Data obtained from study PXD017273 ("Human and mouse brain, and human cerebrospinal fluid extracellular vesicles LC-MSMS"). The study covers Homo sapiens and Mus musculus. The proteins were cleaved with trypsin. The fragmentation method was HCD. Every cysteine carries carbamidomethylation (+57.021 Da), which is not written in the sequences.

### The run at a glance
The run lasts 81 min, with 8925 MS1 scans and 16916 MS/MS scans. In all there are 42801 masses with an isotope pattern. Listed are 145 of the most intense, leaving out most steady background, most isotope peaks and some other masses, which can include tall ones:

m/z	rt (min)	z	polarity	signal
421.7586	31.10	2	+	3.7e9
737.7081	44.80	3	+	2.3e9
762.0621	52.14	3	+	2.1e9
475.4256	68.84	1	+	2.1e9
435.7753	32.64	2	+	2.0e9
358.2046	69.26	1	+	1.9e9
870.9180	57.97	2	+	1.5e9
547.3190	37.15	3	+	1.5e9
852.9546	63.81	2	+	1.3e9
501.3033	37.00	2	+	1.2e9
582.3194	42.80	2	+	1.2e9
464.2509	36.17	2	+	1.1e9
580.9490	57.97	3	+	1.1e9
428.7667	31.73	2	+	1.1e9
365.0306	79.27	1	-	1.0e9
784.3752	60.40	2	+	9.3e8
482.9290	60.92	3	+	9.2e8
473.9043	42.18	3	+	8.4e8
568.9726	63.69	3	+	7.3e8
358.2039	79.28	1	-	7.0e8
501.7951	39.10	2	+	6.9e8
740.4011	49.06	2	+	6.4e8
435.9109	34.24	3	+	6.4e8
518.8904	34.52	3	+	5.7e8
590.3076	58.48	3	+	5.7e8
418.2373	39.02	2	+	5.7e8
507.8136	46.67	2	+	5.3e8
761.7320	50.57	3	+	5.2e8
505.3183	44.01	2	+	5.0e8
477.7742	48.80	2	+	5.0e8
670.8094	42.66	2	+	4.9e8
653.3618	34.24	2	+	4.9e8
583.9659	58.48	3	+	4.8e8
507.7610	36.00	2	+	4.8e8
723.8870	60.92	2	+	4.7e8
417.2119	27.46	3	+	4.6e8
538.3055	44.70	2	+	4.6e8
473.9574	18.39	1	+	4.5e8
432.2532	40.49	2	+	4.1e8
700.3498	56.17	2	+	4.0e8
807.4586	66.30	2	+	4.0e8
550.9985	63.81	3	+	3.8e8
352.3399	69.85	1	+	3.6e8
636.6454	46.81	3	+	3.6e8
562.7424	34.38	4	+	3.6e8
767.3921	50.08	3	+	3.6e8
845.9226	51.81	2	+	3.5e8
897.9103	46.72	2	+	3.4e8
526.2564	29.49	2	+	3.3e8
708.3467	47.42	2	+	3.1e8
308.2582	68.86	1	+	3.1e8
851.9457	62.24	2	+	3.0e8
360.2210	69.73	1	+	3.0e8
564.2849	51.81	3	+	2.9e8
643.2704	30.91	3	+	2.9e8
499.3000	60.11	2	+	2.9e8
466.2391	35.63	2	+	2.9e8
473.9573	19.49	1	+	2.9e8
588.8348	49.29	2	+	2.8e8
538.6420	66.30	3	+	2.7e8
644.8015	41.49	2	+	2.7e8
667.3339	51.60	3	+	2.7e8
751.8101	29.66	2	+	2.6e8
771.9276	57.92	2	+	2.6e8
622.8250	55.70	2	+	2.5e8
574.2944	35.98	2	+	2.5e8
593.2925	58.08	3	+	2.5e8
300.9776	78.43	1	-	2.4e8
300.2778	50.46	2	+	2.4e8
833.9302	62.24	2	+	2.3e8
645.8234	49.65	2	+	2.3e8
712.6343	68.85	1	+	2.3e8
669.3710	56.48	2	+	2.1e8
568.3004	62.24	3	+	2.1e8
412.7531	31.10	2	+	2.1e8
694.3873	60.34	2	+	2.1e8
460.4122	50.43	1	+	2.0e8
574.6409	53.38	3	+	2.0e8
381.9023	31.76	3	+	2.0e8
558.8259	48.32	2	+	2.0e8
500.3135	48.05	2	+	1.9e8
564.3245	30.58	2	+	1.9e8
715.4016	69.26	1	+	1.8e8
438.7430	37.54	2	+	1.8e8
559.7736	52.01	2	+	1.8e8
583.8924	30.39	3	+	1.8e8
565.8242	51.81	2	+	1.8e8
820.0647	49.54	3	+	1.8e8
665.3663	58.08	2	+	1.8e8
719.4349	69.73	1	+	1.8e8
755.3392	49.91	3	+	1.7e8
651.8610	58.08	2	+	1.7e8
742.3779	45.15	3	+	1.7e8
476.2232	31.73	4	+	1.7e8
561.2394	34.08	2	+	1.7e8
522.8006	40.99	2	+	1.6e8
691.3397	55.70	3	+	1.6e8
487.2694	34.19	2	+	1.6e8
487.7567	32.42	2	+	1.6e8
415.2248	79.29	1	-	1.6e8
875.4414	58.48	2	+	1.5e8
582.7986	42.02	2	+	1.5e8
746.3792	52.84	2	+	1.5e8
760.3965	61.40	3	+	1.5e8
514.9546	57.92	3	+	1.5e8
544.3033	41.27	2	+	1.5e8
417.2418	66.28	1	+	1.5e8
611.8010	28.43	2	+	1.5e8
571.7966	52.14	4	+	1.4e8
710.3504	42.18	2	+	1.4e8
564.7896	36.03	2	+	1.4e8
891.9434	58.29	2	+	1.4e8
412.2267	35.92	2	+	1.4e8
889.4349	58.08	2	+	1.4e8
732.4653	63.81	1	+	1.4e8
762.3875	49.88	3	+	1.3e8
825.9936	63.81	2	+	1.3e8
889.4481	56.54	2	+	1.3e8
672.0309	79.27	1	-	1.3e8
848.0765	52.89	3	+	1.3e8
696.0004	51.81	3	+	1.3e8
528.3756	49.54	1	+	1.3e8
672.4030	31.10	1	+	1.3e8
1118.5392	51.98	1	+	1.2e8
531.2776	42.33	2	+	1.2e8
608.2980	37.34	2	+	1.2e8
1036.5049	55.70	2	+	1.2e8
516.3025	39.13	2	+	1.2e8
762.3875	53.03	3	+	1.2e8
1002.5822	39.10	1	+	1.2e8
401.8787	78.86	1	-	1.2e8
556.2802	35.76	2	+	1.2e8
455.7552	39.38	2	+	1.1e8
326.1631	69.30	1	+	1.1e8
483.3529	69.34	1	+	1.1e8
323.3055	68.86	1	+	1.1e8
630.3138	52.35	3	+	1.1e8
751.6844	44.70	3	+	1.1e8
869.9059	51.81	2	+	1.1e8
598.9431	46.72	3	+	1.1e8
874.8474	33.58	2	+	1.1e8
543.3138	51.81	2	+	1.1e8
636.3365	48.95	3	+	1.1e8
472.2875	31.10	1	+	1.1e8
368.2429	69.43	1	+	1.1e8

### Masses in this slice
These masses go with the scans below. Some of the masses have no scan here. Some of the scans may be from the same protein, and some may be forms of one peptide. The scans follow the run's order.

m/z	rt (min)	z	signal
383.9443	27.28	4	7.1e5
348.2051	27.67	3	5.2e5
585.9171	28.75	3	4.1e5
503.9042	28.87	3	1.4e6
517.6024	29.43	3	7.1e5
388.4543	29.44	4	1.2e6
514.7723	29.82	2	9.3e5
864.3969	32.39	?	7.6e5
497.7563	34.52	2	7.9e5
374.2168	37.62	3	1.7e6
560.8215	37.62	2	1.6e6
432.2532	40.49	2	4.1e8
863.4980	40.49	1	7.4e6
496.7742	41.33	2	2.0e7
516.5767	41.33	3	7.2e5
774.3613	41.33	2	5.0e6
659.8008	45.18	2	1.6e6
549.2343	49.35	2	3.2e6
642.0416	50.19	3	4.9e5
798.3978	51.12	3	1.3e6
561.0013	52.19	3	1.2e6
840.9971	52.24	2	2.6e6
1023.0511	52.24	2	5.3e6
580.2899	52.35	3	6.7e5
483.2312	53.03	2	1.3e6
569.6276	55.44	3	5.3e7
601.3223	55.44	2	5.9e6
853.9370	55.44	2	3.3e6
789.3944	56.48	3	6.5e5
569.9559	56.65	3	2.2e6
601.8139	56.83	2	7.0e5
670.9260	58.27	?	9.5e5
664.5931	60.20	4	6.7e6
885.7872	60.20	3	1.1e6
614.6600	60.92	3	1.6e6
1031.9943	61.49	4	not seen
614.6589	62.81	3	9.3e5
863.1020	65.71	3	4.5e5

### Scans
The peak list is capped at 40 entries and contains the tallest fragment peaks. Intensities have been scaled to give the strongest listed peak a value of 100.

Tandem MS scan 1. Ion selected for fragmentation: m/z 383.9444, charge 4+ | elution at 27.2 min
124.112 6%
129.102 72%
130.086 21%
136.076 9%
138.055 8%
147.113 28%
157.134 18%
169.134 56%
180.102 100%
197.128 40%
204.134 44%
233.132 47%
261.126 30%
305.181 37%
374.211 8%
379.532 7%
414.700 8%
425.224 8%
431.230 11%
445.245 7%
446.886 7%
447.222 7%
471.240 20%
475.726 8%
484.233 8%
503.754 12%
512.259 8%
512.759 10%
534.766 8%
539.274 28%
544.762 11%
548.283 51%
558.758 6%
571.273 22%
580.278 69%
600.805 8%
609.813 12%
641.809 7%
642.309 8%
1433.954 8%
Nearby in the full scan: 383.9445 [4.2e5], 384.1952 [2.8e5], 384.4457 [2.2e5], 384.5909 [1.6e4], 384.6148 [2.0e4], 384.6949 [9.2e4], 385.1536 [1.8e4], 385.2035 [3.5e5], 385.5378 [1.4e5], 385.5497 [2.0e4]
Suggested sequence: IM[Oxidation]IAM[Oxidation]LDRDHTGK, 0.99
Source protein: Grancalcin (GCA, P28676)
Annotation:
129.102,y1-H2O+
580.278,y10++
548.283,y10-CH4SO++
233.132,a2+
204.134,y2+
197.128,b2-CH4SO+
305.181,y3+
261.126,b2+
147.113,y1+
571.273,y10-H2O++
130.086,y1-NH3+
471.240,y8++
544.762,y9++
512.759,y9-CH4SO++
374.211,b3+
414.700,y7++
445.245,b4+

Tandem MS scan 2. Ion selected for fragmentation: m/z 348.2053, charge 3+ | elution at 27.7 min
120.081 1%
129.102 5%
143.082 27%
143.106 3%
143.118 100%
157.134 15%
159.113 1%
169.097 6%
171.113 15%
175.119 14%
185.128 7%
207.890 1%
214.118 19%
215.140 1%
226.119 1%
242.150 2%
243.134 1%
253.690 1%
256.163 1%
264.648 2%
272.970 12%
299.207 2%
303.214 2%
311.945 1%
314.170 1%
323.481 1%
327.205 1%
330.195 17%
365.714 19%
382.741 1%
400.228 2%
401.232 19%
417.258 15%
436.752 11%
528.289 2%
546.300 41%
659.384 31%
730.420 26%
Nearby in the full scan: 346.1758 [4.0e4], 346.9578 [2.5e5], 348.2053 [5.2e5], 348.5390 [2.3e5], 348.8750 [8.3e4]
Suggested sequence: GLAAALENKR, 0.99
Source protein: Glutathione hydrolase 1 proenzyme (GGT1, P19440)
Annotation:
143.118,a2+
546.300,y4+
659.384,y5+
143.082,int(AA)
730.420,y6+
365.714,y6++
214.118,int(AAA)
401.232,y7++
330.195,y5++
417.258,y3+
157.134,int(LA-CO)
171.113,b2+
175.119,y1+
436.752,y8++
185.128,int(LA)
528.289,y4-H2O+
400.228,y3-NH3+
303.214,y2+
242.150,b3+
264.648,y4-H2O++
314.170,int(ALE)
243.134,int(LE)
327.205,int(LAAA)
215.140,int(LE-CO)

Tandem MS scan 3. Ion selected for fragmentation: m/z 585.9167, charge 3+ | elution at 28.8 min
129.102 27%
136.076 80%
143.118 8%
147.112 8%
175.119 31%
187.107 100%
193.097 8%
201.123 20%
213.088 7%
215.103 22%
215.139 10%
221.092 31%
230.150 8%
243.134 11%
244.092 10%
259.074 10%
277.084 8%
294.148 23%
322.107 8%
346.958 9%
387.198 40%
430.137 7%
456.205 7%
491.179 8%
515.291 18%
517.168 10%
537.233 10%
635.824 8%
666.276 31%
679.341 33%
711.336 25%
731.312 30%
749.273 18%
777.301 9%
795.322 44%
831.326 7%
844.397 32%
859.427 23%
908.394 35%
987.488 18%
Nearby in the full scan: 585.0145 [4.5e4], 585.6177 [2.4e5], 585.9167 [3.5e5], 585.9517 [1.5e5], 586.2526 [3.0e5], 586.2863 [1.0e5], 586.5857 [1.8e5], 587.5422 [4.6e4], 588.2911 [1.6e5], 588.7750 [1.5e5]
Suggested sequence: DVEM[Oxidation]GNSVIEENEM[Oxidation]K, 0.99
Source protein: Excitatory amino acid transporter 1 (SLC1A3, P43003)
Annotation:
187.107,a2+
795.322,y6+
908.394,y7+
666.276,y5+
129.102,y1-H2O+
294.148,y2+
215.103,b2+
749.273,b7+
537.233,y4+
777.301,y6-H2O+
147.112,y1+
491.179,b4+
230.150,y2-CH4SO+
831.326,b8-NH3+

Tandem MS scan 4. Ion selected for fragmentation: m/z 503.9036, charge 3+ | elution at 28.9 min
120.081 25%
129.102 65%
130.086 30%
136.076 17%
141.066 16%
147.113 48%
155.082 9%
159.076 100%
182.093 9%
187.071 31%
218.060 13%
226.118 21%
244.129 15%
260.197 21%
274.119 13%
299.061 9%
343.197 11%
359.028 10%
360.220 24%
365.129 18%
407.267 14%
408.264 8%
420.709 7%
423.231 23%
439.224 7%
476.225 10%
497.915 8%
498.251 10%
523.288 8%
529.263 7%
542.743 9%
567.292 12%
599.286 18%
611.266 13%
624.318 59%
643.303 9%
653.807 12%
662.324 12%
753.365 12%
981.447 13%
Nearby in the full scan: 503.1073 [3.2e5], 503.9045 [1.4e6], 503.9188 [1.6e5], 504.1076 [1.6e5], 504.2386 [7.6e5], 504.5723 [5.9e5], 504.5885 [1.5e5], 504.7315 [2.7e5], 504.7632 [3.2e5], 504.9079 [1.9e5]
Suggested sequence: DADKVNNEGCFIK, 0.99
Source protein: Tetraspanin-6 (TSPAN6, O43657)
Annotation:
159.076,a2+
129.102,y1-H2O+
624.318,y5+
147.113,y1+
187.071,b2+
130.086,y1-NH3+
120.081,imm F
260.197,y2+
365.129,int(GCF)
244.129,int(DK)
407.267,y3+
981.447,y8+
218.060,int(GC)
653.807,y11-NH3++
662.324,y11++
567.292,y4+
753.365,y6+
343.197,int(DKV)
643.303,b6+
529.263,b5+

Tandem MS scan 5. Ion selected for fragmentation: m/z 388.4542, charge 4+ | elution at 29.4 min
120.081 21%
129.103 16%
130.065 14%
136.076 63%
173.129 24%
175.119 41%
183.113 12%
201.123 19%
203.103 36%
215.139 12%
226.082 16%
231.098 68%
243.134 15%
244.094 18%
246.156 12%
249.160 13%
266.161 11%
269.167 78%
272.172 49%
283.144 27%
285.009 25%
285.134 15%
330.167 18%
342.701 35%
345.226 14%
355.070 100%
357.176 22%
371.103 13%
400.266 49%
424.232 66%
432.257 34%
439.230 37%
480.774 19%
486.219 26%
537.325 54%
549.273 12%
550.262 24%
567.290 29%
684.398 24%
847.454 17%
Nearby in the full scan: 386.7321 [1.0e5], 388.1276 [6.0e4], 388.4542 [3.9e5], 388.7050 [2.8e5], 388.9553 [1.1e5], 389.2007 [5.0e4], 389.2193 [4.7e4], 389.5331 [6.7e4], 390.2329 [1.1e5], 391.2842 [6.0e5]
Suggested sequence: TEVSSSIYFHKPR, 0.99
Source protein: G-protein coupled receptor 37-like 1 (GPR37L1, O60883)
Annotation:
269.167,y4++
231.098,b2+
424.232,y6++
136.076,imm Y
537.325,y4+
272.172,y2+
400.266,y3+
175.119,y1+
203.103,a2+
342.701,y5++
486.219,b5-H2O+
173.129,int(SI-CO)
684.398,y5+
120.081,imm F
480.774,y7++
201.123,int(SI)
330.167,b3+
847.454,y6+
285.134,int(FH)
183.113,int(SI-H2O)
266.161,int(HK)

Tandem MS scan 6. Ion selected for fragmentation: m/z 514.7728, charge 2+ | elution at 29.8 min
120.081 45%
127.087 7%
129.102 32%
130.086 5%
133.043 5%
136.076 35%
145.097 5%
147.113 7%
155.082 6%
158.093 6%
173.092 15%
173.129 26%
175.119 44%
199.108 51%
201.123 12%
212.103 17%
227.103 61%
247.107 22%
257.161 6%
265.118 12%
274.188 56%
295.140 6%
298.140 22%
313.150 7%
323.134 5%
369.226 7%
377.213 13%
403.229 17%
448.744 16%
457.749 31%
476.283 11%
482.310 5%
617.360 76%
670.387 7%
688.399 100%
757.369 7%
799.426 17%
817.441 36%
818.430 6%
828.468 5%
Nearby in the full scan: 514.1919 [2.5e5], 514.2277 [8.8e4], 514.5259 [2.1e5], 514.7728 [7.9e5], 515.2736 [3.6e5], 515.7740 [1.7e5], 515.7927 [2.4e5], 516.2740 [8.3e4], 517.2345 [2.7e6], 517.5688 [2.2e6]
Suggested sequence: GGPEATLEVR, 0.99
Source protein: Multidrug and toxin extrusion protein 1 (SLC47A1, Q96FL8)
Annotation:
688.399,y6+
617.360,y5+
227.103,int(PE)
274.188,y2+
199.108,int(PE-CO)
175.119,y1+
817.441,y7+
457.749,y8++
298.140,int(PEA)
212.103,b3+
799.426,y7-H2O+
403.229,y3+
448.744,y8-H2O++
173.092,int(AT)
127.087,int(GP-CO)
670.387,y6-H2O+
158.093,y1-NH3+
257.161,y2-NH3+
155.082,int(GP)
323.134,b4-H2O+
145.097,int(AT-CO)

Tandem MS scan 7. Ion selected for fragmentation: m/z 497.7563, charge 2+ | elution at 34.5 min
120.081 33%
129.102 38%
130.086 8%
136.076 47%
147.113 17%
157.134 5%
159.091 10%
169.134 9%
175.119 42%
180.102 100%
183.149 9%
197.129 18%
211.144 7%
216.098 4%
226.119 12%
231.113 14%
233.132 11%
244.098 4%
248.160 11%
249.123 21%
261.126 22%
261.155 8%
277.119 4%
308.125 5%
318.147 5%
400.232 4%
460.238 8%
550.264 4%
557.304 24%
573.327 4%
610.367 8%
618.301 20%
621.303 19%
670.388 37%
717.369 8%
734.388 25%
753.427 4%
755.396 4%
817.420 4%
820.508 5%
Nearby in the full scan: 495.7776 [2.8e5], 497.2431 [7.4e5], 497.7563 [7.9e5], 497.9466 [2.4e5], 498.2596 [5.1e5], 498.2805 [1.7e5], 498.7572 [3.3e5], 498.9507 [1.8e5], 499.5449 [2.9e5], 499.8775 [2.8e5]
Suggested sequence: IM[Oxidation]IAM[Oxidation]LDR, 0.99
Source protein: Grancalcin (GCA, P28676)
Annotation:
175.119,y1+
670.388,y6-CH4SO+
734.388,y6+
557.304,y5-CH4SO+
261.126,b2+
621.303,y5+
197.129,b2-CH4SO+
233.132,a2+
817.420,y7-CH4SO+
550.264,y4+

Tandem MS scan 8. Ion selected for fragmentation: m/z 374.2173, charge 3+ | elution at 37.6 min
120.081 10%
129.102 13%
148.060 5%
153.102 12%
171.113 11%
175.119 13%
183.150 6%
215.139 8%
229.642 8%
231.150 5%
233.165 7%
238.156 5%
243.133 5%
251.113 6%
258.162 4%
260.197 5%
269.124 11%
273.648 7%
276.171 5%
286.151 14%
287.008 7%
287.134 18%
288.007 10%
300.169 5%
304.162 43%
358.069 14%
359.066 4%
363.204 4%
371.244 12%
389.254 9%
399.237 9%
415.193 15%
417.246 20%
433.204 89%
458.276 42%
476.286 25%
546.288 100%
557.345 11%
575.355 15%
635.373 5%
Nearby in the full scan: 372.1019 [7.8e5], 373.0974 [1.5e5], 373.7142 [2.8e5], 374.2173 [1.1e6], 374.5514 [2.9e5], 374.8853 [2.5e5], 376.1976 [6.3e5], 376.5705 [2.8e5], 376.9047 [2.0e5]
Suggested sequence: KFLSVLERQ[Deamidated], 0.99
Source protein: Epoxide hydrolase 1 (EPHX1, P07099)
Annotation:
546.288,y4+
433.204,y3+
304.162,y2+
458.276,b4-H2O+
476.286,b4+
287.134,y2-NH3+
415.193,y3-H2O+
575.355,b5+
286.151,y2-H2O+
371.244,b3-H2O+
557.345,b5-H2O+
120.081,imm F
389.254,b3+
399.237,int(LER)
215.139,int(LE-CO)
229.642,b4-H2O++
273.648,y4++
148.060,y1+
276.171,b2+
243.133,int(LE)
258.162,b2-H2O+

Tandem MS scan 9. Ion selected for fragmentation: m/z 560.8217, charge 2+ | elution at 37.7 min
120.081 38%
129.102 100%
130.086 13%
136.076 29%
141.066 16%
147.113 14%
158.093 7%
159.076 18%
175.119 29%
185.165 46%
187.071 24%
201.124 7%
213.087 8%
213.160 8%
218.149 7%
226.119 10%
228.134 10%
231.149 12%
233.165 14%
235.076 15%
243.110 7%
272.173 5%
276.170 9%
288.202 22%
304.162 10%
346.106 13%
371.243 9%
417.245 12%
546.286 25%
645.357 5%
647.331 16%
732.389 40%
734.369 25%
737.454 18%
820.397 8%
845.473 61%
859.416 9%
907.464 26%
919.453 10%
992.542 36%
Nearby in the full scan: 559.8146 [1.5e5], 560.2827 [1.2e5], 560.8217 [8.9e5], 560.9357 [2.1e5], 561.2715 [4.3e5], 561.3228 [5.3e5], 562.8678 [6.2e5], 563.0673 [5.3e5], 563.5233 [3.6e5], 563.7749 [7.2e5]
The same neutral mass as scan 8, at another charge and at about the same time. Recurring here: that scan's b2+, y2+ and y4+.
Suggested sequence: KFLSVLERQ[Deamidated], 0.99
Source protein: Epoxide hydrolase 1 (EPHX1, P07099)
Annotation:
845.473,y7+
732.389,y6+
120.081,imm F
992.542,y8+
546.286,y4+
304.162,y2+
276.170,b2+
371.243,b3-H2O+
645.357,y5+

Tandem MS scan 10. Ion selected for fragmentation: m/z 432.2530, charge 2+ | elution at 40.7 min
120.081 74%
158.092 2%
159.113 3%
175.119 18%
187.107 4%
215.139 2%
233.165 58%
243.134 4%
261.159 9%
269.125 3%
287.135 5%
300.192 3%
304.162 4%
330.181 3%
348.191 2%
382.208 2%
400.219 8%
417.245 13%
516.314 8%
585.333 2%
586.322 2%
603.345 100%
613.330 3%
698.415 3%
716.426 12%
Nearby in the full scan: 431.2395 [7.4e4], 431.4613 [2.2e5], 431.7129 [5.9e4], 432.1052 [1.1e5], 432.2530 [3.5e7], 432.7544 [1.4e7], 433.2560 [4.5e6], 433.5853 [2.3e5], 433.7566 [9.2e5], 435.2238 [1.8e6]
Suggested sequence: FLSVLER, 0.99
Source protein: Epoxide hydrolase 1 (EPHX1, P07099)
Annotation:
603.345,y5+
120.081,imm F
233.165,a2+
175.119,y1+
417.245,y3+
716.426,y6+
261.159,b2+
400.219,y3-NH3+
516.314,y4+
287.135,y2-NH3+
243.134,int(LE)
304.162,y2+
187.107,int(SV)
159.113,int(SV-CO)
300.192,int(LSV)
698.415,y6-H2O+
330.181,b3-H2O+
586.322,y5-NH3+
585.333,y5-H2O+
158.092,y1-NH3+
348.191,b3+
215.139,int(LE-CO)

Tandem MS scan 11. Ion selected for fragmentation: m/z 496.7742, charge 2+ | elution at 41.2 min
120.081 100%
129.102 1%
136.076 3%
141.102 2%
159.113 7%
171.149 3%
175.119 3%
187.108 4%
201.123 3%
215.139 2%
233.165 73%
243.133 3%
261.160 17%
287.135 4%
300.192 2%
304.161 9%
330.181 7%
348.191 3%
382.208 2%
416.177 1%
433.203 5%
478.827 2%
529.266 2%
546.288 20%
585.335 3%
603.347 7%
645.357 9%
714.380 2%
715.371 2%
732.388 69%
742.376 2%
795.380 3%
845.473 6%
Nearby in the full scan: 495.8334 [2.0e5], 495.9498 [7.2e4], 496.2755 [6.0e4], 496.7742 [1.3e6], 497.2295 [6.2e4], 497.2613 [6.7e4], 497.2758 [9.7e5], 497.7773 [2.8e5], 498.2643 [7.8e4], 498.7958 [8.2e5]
Compared with scan 9, the neutral mass is about 128.09 Da lighter. Shared peaks include that scan's y2+, y4+, y5+ and y6+.
Suggested sequence: FLSVLERQ[Deamidated], 0.99
Source protein: Epoxide hydrolase 1 (EPHX1, P07099)
Annotation:
120.081,imm F
233.165,a2+
732.388,y6+
546.288,y4+
261.160,b2+
645.357,y5+
304.161,y2+
159.113,int(SV-CO)
330.181,b3-H2O+
433.203,y3+
287.135,y2-NH3+
187.108,int(SV)
243.133,int(LE)
201.123,int(LS)
348.191,b3+
300.192,int(LSV)
215.139,int(LE-CO)
529.266,y4-NH3+
714.380,y6-H2O+
416.177,y3-NH3+

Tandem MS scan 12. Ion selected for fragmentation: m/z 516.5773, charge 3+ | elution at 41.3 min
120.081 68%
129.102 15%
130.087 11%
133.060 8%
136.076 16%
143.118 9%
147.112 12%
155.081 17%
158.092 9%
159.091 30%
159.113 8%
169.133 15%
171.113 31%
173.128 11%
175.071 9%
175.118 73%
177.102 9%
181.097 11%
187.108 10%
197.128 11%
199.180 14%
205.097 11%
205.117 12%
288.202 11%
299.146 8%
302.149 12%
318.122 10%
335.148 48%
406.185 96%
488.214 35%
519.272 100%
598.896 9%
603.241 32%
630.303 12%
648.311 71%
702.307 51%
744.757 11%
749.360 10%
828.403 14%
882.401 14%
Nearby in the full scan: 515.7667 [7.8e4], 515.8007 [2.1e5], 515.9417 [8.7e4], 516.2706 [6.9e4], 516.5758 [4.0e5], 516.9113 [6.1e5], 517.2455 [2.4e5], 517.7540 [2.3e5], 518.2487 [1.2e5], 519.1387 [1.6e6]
Suggested sequence: VPGFADDPTELACR, 0.99
Source protein: Prostaglandin F2 receptor negative regulator (PTGFRN, Q9P2B2)
Annotation:
519.272,y4+
406.185,y3+
175.118,y1+
648.311,y5+
120.081,imm F
702.307,b7+
335.148,y2+
488.214,int(PGFAD)
603.241,int(PGFADD)
155.081,int(PG)
169.133,a2+
828.403,y7-H2O+
882.401,b9-H2O+
302.149,int(PGF)
630.303,y5-H2O+
197.128,b2+
205.097,int(GF)
318.122,y2-NH3+
749.360,y6+
158.092,y1-NH3+
177.102,int(GF-CO)

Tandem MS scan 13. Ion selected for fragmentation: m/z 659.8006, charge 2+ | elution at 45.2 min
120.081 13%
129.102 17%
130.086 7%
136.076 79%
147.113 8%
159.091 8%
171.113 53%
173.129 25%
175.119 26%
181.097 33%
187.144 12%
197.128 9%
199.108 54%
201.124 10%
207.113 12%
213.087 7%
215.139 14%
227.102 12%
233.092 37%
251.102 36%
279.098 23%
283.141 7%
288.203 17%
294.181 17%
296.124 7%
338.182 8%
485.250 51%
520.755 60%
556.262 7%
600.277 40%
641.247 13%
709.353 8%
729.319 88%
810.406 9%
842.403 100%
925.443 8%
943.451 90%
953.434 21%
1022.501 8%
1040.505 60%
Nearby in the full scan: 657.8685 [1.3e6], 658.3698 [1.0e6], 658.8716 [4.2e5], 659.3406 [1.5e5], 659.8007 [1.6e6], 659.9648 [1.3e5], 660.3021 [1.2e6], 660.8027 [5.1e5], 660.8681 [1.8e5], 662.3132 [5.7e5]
Suggested sequence: YDPTIEDFYR, 0.99
Source protein: Ras-related protein Rap-2c (RAP2C, Q9Y3L5) (or a close relative)
Annotation:
842.403,y6+
943.451,y7+
729.319,y5+
136.076,imm Y
520.755,y8++
1040.505,y8+
199.108,int(PT)
171.113,int(PT-CO)
485.250,y3+
600.277,y4+
251.102,a2+
181.097,int(PT-H2O)
175.119,y1+
279.098,b2+
215.139,int(TI)
120.081,imm F
187.144,int(TI-CO)
197.128,int(TI-H2O)
1022.501,y8-H2O+
338.182,y2+
925.443,y7-H2O+
556.262,int(PTIED)
213.087,int(DP)

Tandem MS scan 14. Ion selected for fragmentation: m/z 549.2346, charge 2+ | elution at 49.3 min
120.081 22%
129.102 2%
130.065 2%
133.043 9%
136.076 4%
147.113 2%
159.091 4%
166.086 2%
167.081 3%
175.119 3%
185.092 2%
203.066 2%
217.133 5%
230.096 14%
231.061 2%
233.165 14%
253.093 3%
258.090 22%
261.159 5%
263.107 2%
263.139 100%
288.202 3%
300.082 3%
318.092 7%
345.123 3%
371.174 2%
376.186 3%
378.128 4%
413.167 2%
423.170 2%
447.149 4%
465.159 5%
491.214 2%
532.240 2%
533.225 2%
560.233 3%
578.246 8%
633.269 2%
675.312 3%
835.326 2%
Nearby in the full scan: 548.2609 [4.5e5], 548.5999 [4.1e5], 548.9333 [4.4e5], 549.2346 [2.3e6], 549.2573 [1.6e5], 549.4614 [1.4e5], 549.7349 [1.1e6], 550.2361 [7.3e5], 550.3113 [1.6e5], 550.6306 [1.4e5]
Suggested sequence: IFDDSPCPF, 0.99
Source protein: Choline transporter-like protein 2 (SLC44A2, Q8IWA5)
Annotation:
263.139,y2+
258.090,int(PC)
120.081,imm F
233.165,a2+
230.096,int(PC-CO)
133.043,imm C(cam)
578.246,b5+
318.092,int(DDS)
261.159,b2+
465.159,int(FDDS)
378.128,int(FDD)
345.123,int(SPC)
167.081,int(SP-H2O)
560.233,b5-H2O+
376.186,b3+
300.082,int(DDS-H2O)
203.066,int(DS)
185.092,int(SP)
423.170,y3+
166.086,y1+
491.214,b4+
231.061,int(DD)
835.326,b7+

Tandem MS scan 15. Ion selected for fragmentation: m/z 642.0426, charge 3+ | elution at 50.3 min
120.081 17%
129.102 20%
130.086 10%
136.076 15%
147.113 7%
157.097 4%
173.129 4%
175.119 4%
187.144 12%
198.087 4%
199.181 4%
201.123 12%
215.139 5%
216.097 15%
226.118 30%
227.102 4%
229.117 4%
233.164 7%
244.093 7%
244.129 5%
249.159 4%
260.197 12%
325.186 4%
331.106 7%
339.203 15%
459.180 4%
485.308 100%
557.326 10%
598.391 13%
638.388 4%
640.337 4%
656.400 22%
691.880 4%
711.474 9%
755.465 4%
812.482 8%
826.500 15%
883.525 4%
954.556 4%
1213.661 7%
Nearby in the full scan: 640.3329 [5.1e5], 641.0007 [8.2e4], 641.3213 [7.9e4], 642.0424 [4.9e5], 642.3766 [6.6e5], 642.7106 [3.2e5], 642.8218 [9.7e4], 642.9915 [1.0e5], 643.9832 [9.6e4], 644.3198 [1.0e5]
Suggested sequence: DKVTLVVGASQDIIPQLK, 0.99
Source protein: Catechol O-methyltransferase (COMT, P21964)
Annotation:
485.308,y4+
226.118,b2-H2O+
656.400,b6+
129.102,y1-H2O+
339.203,int(IPQ)
216.097,int(SQ)
826.500,y7+
598.391,y5+
187.144,int(TL-CO)
260.197,y2+
201.123,int(VT)
557.326,b5+
130.086,y1-NH3+
711.474,y6+
812.482,b8+
147.113,y1+
244.093,int(QD)
215.139,int(TL)
244.129,b2+
755.465,b7+
638.388,b6-H2O+
173.129,int(VT-CO)
954.556,y8+
883.525,b9+
227.102,b2-NH3+
229.117,int(DI)
157.097,int(VG)
325.186,b3-H2O+
198.087,int(SQ-H2O)

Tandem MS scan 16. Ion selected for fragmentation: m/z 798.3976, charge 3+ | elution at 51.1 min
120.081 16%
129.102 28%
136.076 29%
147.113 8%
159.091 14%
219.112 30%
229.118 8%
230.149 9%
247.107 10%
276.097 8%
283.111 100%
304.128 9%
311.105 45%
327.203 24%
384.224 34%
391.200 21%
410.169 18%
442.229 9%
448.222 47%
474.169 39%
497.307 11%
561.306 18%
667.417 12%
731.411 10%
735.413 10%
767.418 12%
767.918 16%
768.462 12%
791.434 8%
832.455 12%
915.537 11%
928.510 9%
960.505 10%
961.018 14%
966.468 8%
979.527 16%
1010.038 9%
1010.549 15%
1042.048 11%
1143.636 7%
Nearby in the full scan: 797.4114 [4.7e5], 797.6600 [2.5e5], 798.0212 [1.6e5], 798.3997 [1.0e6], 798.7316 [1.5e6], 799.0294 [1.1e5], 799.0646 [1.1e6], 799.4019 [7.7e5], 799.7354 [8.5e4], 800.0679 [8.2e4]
Suggested sequence: M[Oxidation]YYSAVEPTKDIFTGLIGPM[Oxidation]K, 0.99
Source protein: Ceruloplasmin (CP, P00450)
Annotation:
283.111,a2+
448.222,y4+
311.105,b2+
474.169,b3+
384.224,y4-CH4SO+
136.076,imm Y
129.102,y1-H2O+
327.203,y3-CH4SO+
391.200,y3+
410.169,b3-CH4SO+
561.306,y5+
120.081,imm F
979.527,y9+
767.918,y14++ 13C
832.455,y8+
768.462,y8-CH4SO+
767.418,y14++
667.417,y7-CH4SO+
1042.048,y19++
497.307,y5-CH4SO+
960.505,y18++
247.107,b2-CH4SO+
731.411,y7+
928.510,y18-CH4SO++
230.149,y2-CH4SO+
1010.038,y19-CH4SO++
442.229,int(PTKD)
229.118,int(VE)
147.113,y1+
1143.636,y11-CH4SO+

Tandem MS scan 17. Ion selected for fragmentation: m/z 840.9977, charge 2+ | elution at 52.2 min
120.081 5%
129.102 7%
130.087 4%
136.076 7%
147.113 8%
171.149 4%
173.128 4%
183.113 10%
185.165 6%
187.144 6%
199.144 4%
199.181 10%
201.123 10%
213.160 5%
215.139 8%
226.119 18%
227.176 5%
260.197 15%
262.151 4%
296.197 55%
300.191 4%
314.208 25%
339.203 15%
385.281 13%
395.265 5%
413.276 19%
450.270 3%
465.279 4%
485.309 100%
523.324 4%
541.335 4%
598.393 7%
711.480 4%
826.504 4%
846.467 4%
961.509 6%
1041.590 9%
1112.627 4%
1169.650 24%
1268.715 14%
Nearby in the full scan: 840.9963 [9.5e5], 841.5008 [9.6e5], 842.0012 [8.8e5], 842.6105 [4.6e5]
Against scan 15, this peptide measures about 243.13 Da lighter. Recurring here: scan 15's y1+, y2+, y4+, y5+, y6+ and y7+. Shifted by that mass: that scan's b5+ to 314.208 (b3+ here), b6+ to 413.276 (b4+ here).
Suggested sequence: VTLVVGASQDIIPQLK, 0.99
Source protein: Catechol O-methyltransferase (COMT, P21964)
Annotation:
485.309,y4+
296.197,b3-H2O+
314.208,b3+
1169.650,y11+
413.276,b4+
226.119,int(PQ)
260.197,y2+
339.203,int(IPQ)
1268.715,y12+
385.281,a4+
183.113,b2-H2O+
201.123,b2+
199.181,int(II-CO)
1041.590,y9+
215.139,int(TL)
147.113,y1+
598.393,y5+
129.102,y1-H2O+
185.165,int(LV-CO)
187.144,int(TL-CO)
395.265,b4-H2O+
213.160,int(LV)
227.176,int(II)
130.087,y1-NH3+
711.480,y6+
826.504,y7+
199.144,int(VV)
171.149,int(VV-CO)
173.128,a2+
1112.627,y10+

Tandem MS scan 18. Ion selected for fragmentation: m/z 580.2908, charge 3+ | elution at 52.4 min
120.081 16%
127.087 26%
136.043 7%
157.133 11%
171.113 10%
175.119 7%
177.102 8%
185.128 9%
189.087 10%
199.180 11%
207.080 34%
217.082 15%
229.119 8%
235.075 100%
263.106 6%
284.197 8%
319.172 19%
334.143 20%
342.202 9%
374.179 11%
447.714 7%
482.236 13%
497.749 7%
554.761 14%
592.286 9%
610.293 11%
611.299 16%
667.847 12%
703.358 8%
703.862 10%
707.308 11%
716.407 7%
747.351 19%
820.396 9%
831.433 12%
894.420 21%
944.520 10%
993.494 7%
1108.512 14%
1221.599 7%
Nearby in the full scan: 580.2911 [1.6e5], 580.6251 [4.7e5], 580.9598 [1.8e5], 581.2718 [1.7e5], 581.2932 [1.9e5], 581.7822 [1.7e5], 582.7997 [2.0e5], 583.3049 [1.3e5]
Suggested sequence: AM[Dioxidation]VALIDVFHQYSGR, 0.90
Source protein: Protein S100-B (S100B, P04271)
Annotation:
235.075,b2+
207.080,a2+
894.420,y7+
334.143,b3+
747.351,y6+
319.172,y3+
120.081,imm F
611.299,y10++
1108.512,y9+
554.761,y9++
482.236,y4+
667.847,y11++
610.293,y5+
157.133,int(AL-CO)
374.179,y6++
171.113,int(VA)
703.862,y12++ 13C
185.128,int(AL)
592.286,y5-H2O+
342.202,int(LID)
703.358,y12++
284.197,int(VAL)
229.119,int(ID)
1221.599,y10+
993.494,y8+
447.714,y7++
175.119,y1+
263.106,int(M[Dioxidation]V)

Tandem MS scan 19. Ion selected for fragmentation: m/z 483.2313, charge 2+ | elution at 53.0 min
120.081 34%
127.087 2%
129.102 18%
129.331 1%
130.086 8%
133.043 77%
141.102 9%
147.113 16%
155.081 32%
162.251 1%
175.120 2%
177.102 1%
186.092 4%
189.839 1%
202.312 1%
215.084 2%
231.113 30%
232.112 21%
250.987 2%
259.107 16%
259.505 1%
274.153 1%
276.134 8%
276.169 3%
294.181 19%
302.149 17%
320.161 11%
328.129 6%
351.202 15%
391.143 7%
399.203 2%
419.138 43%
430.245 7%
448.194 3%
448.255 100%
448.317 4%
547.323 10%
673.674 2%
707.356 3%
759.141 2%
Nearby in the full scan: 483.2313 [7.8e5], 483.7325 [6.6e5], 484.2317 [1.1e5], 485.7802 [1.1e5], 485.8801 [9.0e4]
Suggested sequence: [Gln->pyro-Glu]-QFCVPGFK, 0.99
Source protein: Choline transporter-like protein 2 (SLC44A2, Q8IWA5)
Annotation:
448.255,y4+
133.043,imm C(cam)
419.138,b3+
120.081,imm F
155.081,int(PG)
231.113,a2+
294.181,y2+
129.102,y1-H2O+
302.149,int(PGF)
147.113,y1+
259.107,b2+
351.202,y3+
547.323,y5+
130.086,y1-NH3+
391.143,a3+
430.245,y4-H2O+
276.169,y2-H2O+
707.356,y6+
127.087,int(PG-CO)

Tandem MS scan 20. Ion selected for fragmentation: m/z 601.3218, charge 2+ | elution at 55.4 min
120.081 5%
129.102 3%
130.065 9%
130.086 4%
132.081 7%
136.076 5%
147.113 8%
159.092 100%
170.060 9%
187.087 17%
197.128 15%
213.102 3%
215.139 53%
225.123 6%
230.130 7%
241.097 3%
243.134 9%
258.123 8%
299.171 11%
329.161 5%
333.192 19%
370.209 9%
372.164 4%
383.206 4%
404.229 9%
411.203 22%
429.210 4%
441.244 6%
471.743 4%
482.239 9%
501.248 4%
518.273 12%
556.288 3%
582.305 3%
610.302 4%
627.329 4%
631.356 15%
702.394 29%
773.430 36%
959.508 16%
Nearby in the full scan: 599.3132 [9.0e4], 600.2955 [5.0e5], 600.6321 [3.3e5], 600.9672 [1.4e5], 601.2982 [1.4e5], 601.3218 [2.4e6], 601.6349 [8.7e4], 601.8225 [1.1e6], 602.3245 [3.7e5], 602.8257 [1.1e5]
Suggested sequence: ELWAALNAWK, 0.99
Source protein: Grancalcin (GCA, P28676)
Annotation:
159.092,imm W
215.139,a2+
773.430,y7+
702.394,y6+
411.203,b3-H2O+
333.192,y2+
959.508,y8+
631.356,y5+
518.273,y4+
299.171,int(ALN)
482.239,b4-H2O+
243.134,b2+
370.209,int(AALN)
404.229,y3+
258.123,int(WA)
147.113,y1+
230.130,int(WA-CO)
225.123,b2-H2O+
329.161,int(WAA)
130.086,y1-NH3+
429.210,b3+
372.164,int(NAW)
471.743,y8-NH3++
501.248,y4-NH3+
129.102,y1-H2O+

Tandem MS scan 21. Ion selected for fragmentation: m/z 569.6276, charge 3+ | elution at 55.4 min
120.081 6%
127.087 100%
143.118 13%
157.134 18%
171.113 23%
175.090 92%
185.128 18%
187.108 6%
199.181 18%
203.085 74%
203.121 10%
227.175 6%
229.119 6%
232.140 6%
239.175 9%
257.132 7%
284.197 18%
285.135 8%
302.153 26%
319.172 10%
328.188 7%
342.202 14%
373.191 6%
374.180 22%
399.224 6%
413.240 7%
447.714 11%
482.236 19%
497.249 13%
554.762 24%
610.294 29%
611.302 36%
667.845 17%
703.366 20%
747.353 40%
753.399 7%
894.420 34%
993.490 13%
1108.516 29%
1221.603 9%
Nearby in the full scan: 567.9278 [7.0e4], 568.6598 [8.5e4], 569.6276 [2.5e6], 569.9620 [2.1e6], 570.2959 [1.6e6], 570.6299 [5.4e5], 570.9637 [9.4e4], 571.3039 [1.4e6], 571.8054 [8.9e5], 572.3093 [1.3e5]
Against scan 18, the neutral mass is about 31.99 Da lighter. Shared peaks include that scan's y7++, y8+, y9+, y9++, y10+, y10++, y11++ and y12++. Moved by the same mass: scan 18's b2+ to 203.085, b3+ to 302.153.
Suggested sequence: AMVALIDVFHQYSGR, 0.99
Source protein: Protein S100-B (S100B, P04271)
Annotation:
175.090,a2+
203.085,b2+
747.353,y6+
611.302,y10++
894.420,y7+
1108.516,y9+
610.294,y5+
302.153,b3+
554.762,y9++
171.113,int(VA)
374.180,y6++
703.366,y12++
482.236,y4+
284.197,int(VAL)
185.128,int(AL)
157.134,int(AL-CO)
199.181,int(LI-CO)
667.845,y11++
342.202,int(LID)
143.118,int(VA-CO)
993.490,y8+
497.249,y8++
447.714,y7++
319.172,y3+
1221.603,y10+
285.135,int(FH)
328.188,int(IDV)
413.240,int(ALID)
227.175,int(LI)
229.119,int(ID)
373.191,b4+
120.081,imm F
232.140,y2+

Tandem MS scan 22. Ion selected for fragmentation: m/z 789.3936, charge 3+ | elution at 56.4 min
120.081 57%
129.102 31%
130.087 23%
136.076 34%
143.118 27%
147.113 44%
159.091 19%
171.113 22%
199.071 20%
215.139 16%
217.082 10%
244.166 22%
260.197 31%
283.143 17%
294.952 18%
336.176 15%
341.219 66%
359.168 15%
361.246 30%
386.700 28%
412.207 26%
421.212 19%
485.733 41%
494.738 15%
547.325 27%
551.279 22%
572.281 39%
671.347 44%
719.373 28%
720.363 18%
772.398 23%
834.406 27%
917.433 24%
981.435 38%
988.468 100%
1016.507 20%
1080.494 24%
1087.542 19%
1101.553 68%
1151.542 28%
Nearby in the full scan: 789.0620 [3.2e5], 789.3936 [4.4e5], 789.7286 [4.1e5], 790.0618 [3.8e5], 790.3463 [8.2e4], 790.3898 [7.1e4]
Suggested sequence: RSDNVVTSELLAVM[Oxidation]DGDWTLK at M+1, 0.99
Source protein: Prostaglandin F2 receptor negative regulator (PTGFRN, Q9P2B2)
Annotation:
988.468,b9+
1101.553,b10+
671.347,b6+
147.113,y1+
485.733,b9-H2O++
572.281,b5+
981.435,y8+
129.102,y1-H2O+
260.197,y2+
361.246,y3+
719.373,y6+
1151.542,y10+
386.700,b7++
547.325,y4+
143.118,int(AV-CO)
834.406,y7+
1080.494,y9+
917.433,y8-CH4SO+
130.087,y1-NH3+
772.398,b7+
551.279,b10++
171.113,int(AV)
1016.507,y9-CH4SO+
199.071,int(SE-H2O)
159.091,imm W
421.212,b8-H2O++
1087.542,y10-CH4SO+
215.139,int(TL)
336.176,b6++
494.738,b9++
359.168,b3+
217.082,int(SE)

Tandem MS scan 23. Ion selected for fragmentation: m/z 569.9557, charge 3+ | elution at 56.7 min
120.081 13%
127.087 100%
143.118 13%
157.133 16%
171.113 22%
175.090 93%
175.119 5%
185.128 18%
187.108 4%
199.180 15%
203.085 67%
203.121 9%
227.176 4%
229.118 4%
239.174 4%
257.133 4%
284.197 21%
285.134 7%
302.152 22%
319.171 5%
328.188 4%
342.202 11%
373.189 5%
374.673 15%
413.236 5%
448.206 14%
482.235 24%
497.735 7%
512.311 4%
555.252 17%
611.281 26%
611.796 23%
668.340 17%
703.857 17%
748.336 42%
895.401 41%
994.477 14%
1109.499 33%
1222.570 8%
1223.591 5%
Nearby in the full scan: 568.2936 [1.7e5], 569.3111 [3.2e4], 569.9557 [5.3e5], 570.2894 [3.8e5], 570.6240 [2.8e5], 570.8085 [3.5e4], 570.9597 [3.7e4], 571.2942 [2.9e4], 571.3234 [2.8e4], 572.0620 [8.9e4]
Against scan 21, the neutral mass is about 0.98 Da heavier. The peaks in common include scan 21's b2+, b3+, b4+, y3+ and y4+. Moved by the same mass, divided by the ion's charge: that scan's y5+ to 611.281, y6+ to 748.336, y6++ to 374.673, y7+ to 895.401, y7++ to 448.206.
Suggested sequence: AMVALIDVFHQ[Deamidated]YSGR, 0.99
Source protein: Protein S100-B (S100B, P04271)
Annotation:
175.090,a2+
203.085,b2+
748.336,y6+
895.401,y7+
1109.499,y9+
611.281,y5+
482.235,y4+
611.796,y10++
302.152,b3+
171.113,int(VA)
284.197,int(VAL)
185.128,int(AL)
668.340,y11++
703.857,y12++
555.252,y9++
157.133,int(AL-CO)
374.673,y6++
199.180,int(LI-CO)
994.477,y8+
448.206,y7++
143.118,int(VA-CO)
120.081,imm F
342.202,int(LID)
1222.570,y10+
285.134,int(FH)
497.735,y8++
319.171,y3+
175.119,y1+
413.236,int(ALID)
373.189,b4+
227.176,int(LI)
229.118,int(ID)
328.188,int(IDV)

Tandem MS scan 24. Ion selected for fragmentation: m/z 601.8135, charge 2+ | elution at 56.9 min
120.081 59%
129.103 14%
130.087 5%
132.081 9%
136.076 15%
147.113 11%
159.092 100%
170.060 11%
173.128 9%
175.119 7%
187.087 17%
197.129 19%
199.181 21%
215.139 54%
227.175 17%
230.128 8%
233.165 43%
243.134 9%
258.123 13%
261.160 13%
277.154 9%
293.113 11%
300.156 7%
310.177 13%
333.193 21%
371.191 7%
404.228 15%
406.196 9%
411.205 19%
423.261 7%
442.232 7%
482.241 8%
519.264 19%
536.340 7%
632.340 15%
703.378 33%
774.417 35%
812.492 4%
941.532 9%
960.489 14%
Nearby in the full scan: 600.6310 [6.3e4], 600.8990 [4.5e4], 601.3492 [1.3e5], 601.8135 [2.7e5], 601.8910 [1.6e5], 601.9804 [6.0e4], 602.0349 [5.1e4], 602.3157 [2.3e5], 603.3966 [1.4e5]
Compared with scan 20, this peptide measures about 0.98 Da heavier. The peaks in common include scan 20's b2+, y1+, y2+ and y3+. Moved by the same mass: that scan's y5+ to 632.340, y6+ to 703.378, y7+ to 774.417, y8+ to 960.489.
Suggested sequence: ELWAALN[Deamidated]AWK, 0.99
Source protein: Grancalcin (GCA, P28676)
Annotation:
159.092,imm W
215.139,a2+
774.417,y7+
703.378,y6+
333.193,y2+
411.205,b3-H2O+
404.228,y3+
632.340,y5+
129.103,y1-H2O+
960.489,y8+
258.123,int(WA)
147.113,y1+
243.134,b2+
230.128,int(WA-CO)
482.241,b4-H2O+
300.156,int(ALN[Deamidated])
371.191,int(AALN[Deamidated])
130.087,y1-NH3+

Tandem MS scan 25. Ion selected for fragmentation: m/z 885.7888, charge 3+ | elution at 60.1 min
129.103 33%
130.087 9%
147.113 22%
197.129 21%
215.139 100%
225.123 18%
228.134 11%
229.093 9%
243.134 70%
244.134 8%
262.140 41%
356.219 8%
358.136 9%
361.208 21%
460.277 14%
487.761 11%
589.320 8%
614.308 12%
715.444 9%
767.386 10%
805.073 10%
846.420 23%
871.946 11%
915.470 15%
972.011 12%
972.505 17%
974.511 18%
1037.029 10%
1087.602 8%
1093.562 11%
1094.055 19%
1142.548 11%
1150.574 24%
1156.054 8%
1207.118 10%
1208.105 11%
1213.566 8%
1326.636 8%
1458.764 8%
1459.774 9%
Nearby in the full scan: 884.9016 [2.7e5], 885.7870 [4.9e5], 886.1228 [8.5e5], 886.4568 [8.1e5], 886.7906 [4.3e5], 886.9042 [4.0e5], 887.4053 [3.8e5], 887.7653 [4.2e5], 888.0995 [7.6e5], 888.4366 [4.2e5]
Suggested sequence: ELINNELSHFLEEIKEQEVVDK, 0.99
Source protein: Protein S100-B (S100B, P04271)
Annotation:
215.139,a2+
243.134,b2+
262.140,y2+
129.103,y1-H2O+
1150.574,y19++
846.420,y7+
147.113,y1+
361.208,y3+
1094.055,y18++ 13C
225.123,b2-H2O+
974.511,y8+
972.505,y16++ 13C
915.470,y15++
460.277,y4+
972.011,y16++
1093.562,y18++
228.134,int(IN)
871.946,y14++
487.761,y8++
767.386,y19+++
1207.118,y20++
130.087,y1-NH3+
358.136,int(NNE)
1459.774,y12+ 13C
229.093,int(NN)
356.219,b3+
1458.764,y12+
589.320,y5+
1087.602,y9+

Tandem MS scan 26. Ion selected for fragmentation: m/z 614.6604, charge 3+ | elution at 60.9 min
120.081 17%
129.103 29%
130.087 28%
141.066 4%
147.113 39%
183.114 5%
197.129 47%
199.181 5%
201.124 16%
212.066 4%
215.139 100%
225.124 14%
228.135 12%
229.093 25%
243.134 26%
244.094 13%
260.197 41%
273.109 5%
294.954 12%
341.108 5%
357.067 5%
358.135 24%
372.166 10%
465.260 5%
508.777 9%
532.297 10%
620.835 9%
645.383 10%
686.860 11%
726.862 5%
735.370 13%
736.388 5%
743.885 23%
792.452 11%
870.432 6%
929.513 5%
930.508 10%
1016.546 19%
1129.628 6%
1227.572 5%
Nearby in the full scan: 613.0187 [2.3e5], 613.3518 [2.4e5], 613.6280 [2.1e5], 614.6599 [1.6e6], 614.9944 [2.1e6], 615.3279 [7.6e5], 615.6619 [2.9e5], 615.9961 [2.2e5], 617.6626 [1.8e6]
Suggested sequence: ELINNELSHFLE[Methyl]EIK, 0.45; alternatively ELINNELSHFLEE[Methyl]IK, 0.45
These differ only in where the modification sits.
Source protein: Protein S100-B (S100B, P04271)
Annotation for the leading candidate:
215.139,a2+
260.197,y2+
147.113,y1+
129.103,y1-H2O+
130.087,y1-NH3+
243.134,b2+
229.093,int(NN)
358.135,int(NNE)
743.885,y12++
1016.546,y8+
120.081,imm F
201.124,int(LS)
225.124,b2-H2O+
735.370,y12-NH3++
244.094,int(NE)
228.135,int(IN)
686.860,y11++
792.452,y6+
645.383,y5+
532.297,y4+
372.166,int(SHF)
620.835,y10-H2O++
508.777,y8++
1129.628,y9+
929.513,y7+
273.109,int(E[Methyl]E)
183.114,int(LS-H2O)
465.260,y7++

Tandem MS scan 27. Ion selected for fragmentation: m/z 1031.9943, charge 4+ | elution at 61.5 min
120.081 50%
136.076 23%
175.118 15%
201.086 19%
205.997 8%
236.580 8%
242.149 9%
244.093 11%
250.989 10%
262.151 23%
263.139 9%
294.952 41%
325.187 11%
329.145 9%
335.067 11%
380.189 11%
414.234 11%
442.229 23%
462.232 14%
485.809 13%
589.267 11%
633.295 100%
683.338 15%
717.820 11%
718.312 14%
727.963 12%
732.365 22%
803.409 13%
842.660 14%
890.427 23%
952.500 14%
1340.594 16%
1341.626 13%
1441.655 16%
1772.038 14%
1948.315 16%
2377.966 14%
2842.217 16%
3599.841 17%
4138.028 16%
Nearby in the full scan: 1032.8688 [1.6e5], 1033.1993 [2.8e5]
Suggested sequence: unidentified

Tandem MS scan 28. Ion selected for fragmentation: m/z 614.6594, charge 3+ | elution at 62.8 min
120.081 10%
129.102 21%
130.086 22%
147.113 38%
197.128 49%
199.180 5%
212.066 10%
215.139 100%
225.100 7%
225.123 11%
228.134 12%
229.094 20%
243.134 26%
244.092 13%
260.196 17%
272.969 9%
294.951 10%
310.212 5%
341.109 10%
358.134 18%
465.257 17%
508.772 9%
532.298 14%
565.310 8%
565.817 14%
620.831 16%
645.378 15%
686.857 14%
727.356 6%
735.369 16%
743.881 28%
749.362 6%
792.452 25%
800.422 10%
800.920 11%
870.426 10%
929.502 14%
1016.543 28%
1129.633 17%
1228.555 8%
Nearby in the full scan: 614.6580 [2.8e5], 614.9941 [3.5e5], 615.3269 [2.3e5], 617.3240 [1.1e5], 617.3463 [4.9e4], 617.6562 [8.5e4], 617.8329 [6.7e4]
Suggested sequence: ELINNELSHFLE[Methyl]EIK, 0.50; alternatively ELINNELSHFLEE[Methyl]IK, 0.40
These differ only in where the modification sits.
Source protein: Protein S100-B (S100B, P04271)
Annotation for the leading candidate:
215.139,a2+
147.113,y1+
743.881,y12++
1016.543,y8+
243.134,b2+
792.452,y6+
130.086,y1-NH3+
129.102,y1-H2O+
229.094,int(NN)
358.134,int(NNE)
260.196,y2+
1129.633,y9+
465.257,y7++
620.831,y10-H2O++
735.369,y12-NH3++
645.378,y5+
929.502,y7+
686.857,y11++
532.298,y4+
244.092,int(NE)
228.134,int(IN)
800.920,y13++ 13C
225.123,b2-H2O+
800.422,y13++
120.081,imm F
508.772,y8++
565.310,y9++

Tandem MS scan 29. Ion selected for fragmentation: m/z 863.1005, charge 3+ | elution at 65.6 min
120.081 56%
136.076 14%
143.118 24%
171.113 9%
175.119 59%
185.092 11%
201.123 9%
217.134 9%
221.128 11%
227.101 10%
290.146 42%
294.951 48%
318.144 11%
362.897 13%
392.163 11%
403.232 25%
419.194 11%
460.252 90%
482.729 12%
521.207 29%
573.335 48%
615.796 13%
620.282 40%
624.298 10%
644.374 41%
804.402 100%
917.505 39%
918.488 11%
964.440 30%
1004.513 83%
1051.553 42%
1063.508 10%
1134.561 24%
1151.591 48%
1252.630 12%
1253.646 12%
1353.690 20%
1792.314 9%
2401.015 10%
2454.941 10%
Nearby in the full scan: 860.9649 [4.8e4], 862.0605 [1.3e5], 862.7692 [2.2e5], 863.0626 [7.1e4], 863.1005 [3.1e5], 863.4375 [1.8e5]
Suggested sequence: AVPFM[Oxidation]EVSSLGVTTFSLCALGIDR at M+1, 0.99
Source protein: G-protein coupled receptor 37-like 1 (GPR37L1, O60883)
Annotation:
804.402,y7+
460.252,y4+
1004.513,y9+
175.119,y1+
120.081,imm F
573.335,y5+
1151.591,y10+
290.146,y2+
644.374,y6+
964.440,b9+
521.207,int(PFM[Oxidation]E)
403.232,y3+
143.118,a2+
1134.561,b11+
1353.690,y12+
1252.630,y11+
392.163,int(PFM[Oxidation])
171.113,b2+
201.123,int(SL)

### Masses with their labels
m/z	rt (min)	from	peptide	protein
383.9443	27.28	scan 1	IM[Oxidation]IAM[Oxidation]LDRDHTGK	GCA
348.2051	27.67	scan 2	GLAAALENKR	GGT1
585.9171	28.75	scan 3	DVEM[Oxidation]GNSVIEENEM[Oxidation]K	SLC1A3
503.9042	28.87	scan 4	DADKVNNEGCFIK	TSPAN6
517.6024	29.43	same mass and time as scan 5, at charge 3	TEVSSSIYFHKPR	GPR37L1
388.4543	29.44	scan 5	TEVSSSIYFHKPR	GPR37L1
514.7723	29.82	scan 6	GGPEATLEVR	SLC47A1
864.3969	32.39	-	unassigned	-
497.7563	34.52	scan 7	IM[Oxidation]IAM[Oxidation]LDR	GCA
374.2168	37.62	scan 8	KFLSVLERQ[Deamidated]	EPHX1
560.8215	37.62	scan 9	KFLSVLERQ[Deamidated]	EPHX1
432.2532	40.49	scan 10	FLSVLER	EPHX1
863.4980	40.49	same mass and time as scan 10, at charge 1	FLSVLER	EPHX1
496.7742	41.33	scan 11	FLSVLERQ[Deamidated]	EPHX1
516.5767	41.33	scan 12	VPGFADDPTELACR	PTGFRN
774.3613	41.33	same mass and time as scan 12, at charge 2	VPGFADDPTELACR	PTGFRN
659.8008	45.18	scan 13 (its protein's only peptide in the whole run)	YDPTIEDFYR	RAP2C (or a close relative) (rests on one peptide)
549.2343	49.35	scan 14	IFDDSPCPF	SLC44A2
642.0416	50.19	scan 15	DKVTLVVGASQDIIPQLK	COMT
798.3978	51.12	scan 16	M[Oxidation]YYSAVEPTKDIFTGLIGPM[Oxidation]K	CP
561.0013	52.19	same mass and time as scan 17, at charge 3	VTLVVGASQDIIPQLK	COMT
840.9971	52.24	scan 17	VTLVVGASQDIIPQLK	COMT
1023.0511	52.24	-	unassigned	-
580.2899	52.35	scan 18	AM[Dioxidation]VALIDVFHQYSGR	S100B
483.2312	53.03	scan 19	[Gln->pyro-Glu]-QFCVPGFK	SLC44A2
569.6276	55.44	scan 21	AMVALIDVFHQYSGR	S100B
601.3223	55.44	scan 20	ELWAALNAWK	GCA
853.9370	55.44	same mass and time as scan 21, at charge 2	AMVALIDVFHQYSGR	S100B
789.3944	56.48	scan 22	RSDNVVTSELLAVM[Oxidation]DGDWTLK at M+1	PTGFRN
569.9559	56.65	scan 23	AMVALIDVFHQ[Deamidated]YSGR	S100B
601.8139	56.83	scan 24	ELWAALN[Deamidated]AWK	GCA
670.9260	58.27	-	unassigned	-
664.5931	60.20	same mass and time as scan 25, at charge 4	ELINNELSHFLEEIKEQEVVDK	S100B
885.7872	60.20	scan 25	ELINNELSHFLEEIKEQEVVDK	S100B
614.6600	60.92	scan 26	ELINNELSHFLE[Methyl]EIK (site uncertain)	S100B
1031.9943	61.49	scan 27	unassigned	-
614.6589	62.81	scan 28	ELINNELSHFLE[Methyl]EIK (site uncertain)	S100B
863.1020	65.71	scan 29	AVPFM[Oxidation]EVSSLGVTTFSLCALGIDR at M+1	GPR37L1

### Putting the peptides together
- Scans 1, 7, 20 and 24: 3 peptides of Grancalcin (GCA, P28676). These scans cover residues 96-108 and 116-125 of its 217 residues.
- Scans 5 and 29: 2 peptides of G-protein coupled receptor 37-like 1 (GPR37L1, O60883). These scans cover residues 205-228 and 457-469 of its 481 residues.
- Scans 8, 9, 10 and 11: 3 peptides of Epoxide hydrolase 1 (EPHX1, P07099). These scans cover residues 447-455 of its 455 residues.
- Scans 12 and 22: 2 peptides of Prostaglandin F2 receptor negative regulator (PTGFRN, Q9P2B2). These scans cover residues 417-430 and 454-474 of its 879 residues.
- Scans 14 and 19: 2 peptides of Choline transporter-like protein 2 (SLC44A2, Q8IWA5). These scans cover residues 137-144 and 395-403 of its 706 residues.
- Scans 15 and 17: 2 peptides of Catechol O-methyltransferase (COMT, P21964). These scans cover residues 160-177 of its 271 residues.
- Scans 18, 21, 23, 25, 26 and 28: 3 peptides of Protein S100-B (S100B, P04271). These scans cover residues 7-21 and 35-56 of its 92 residues.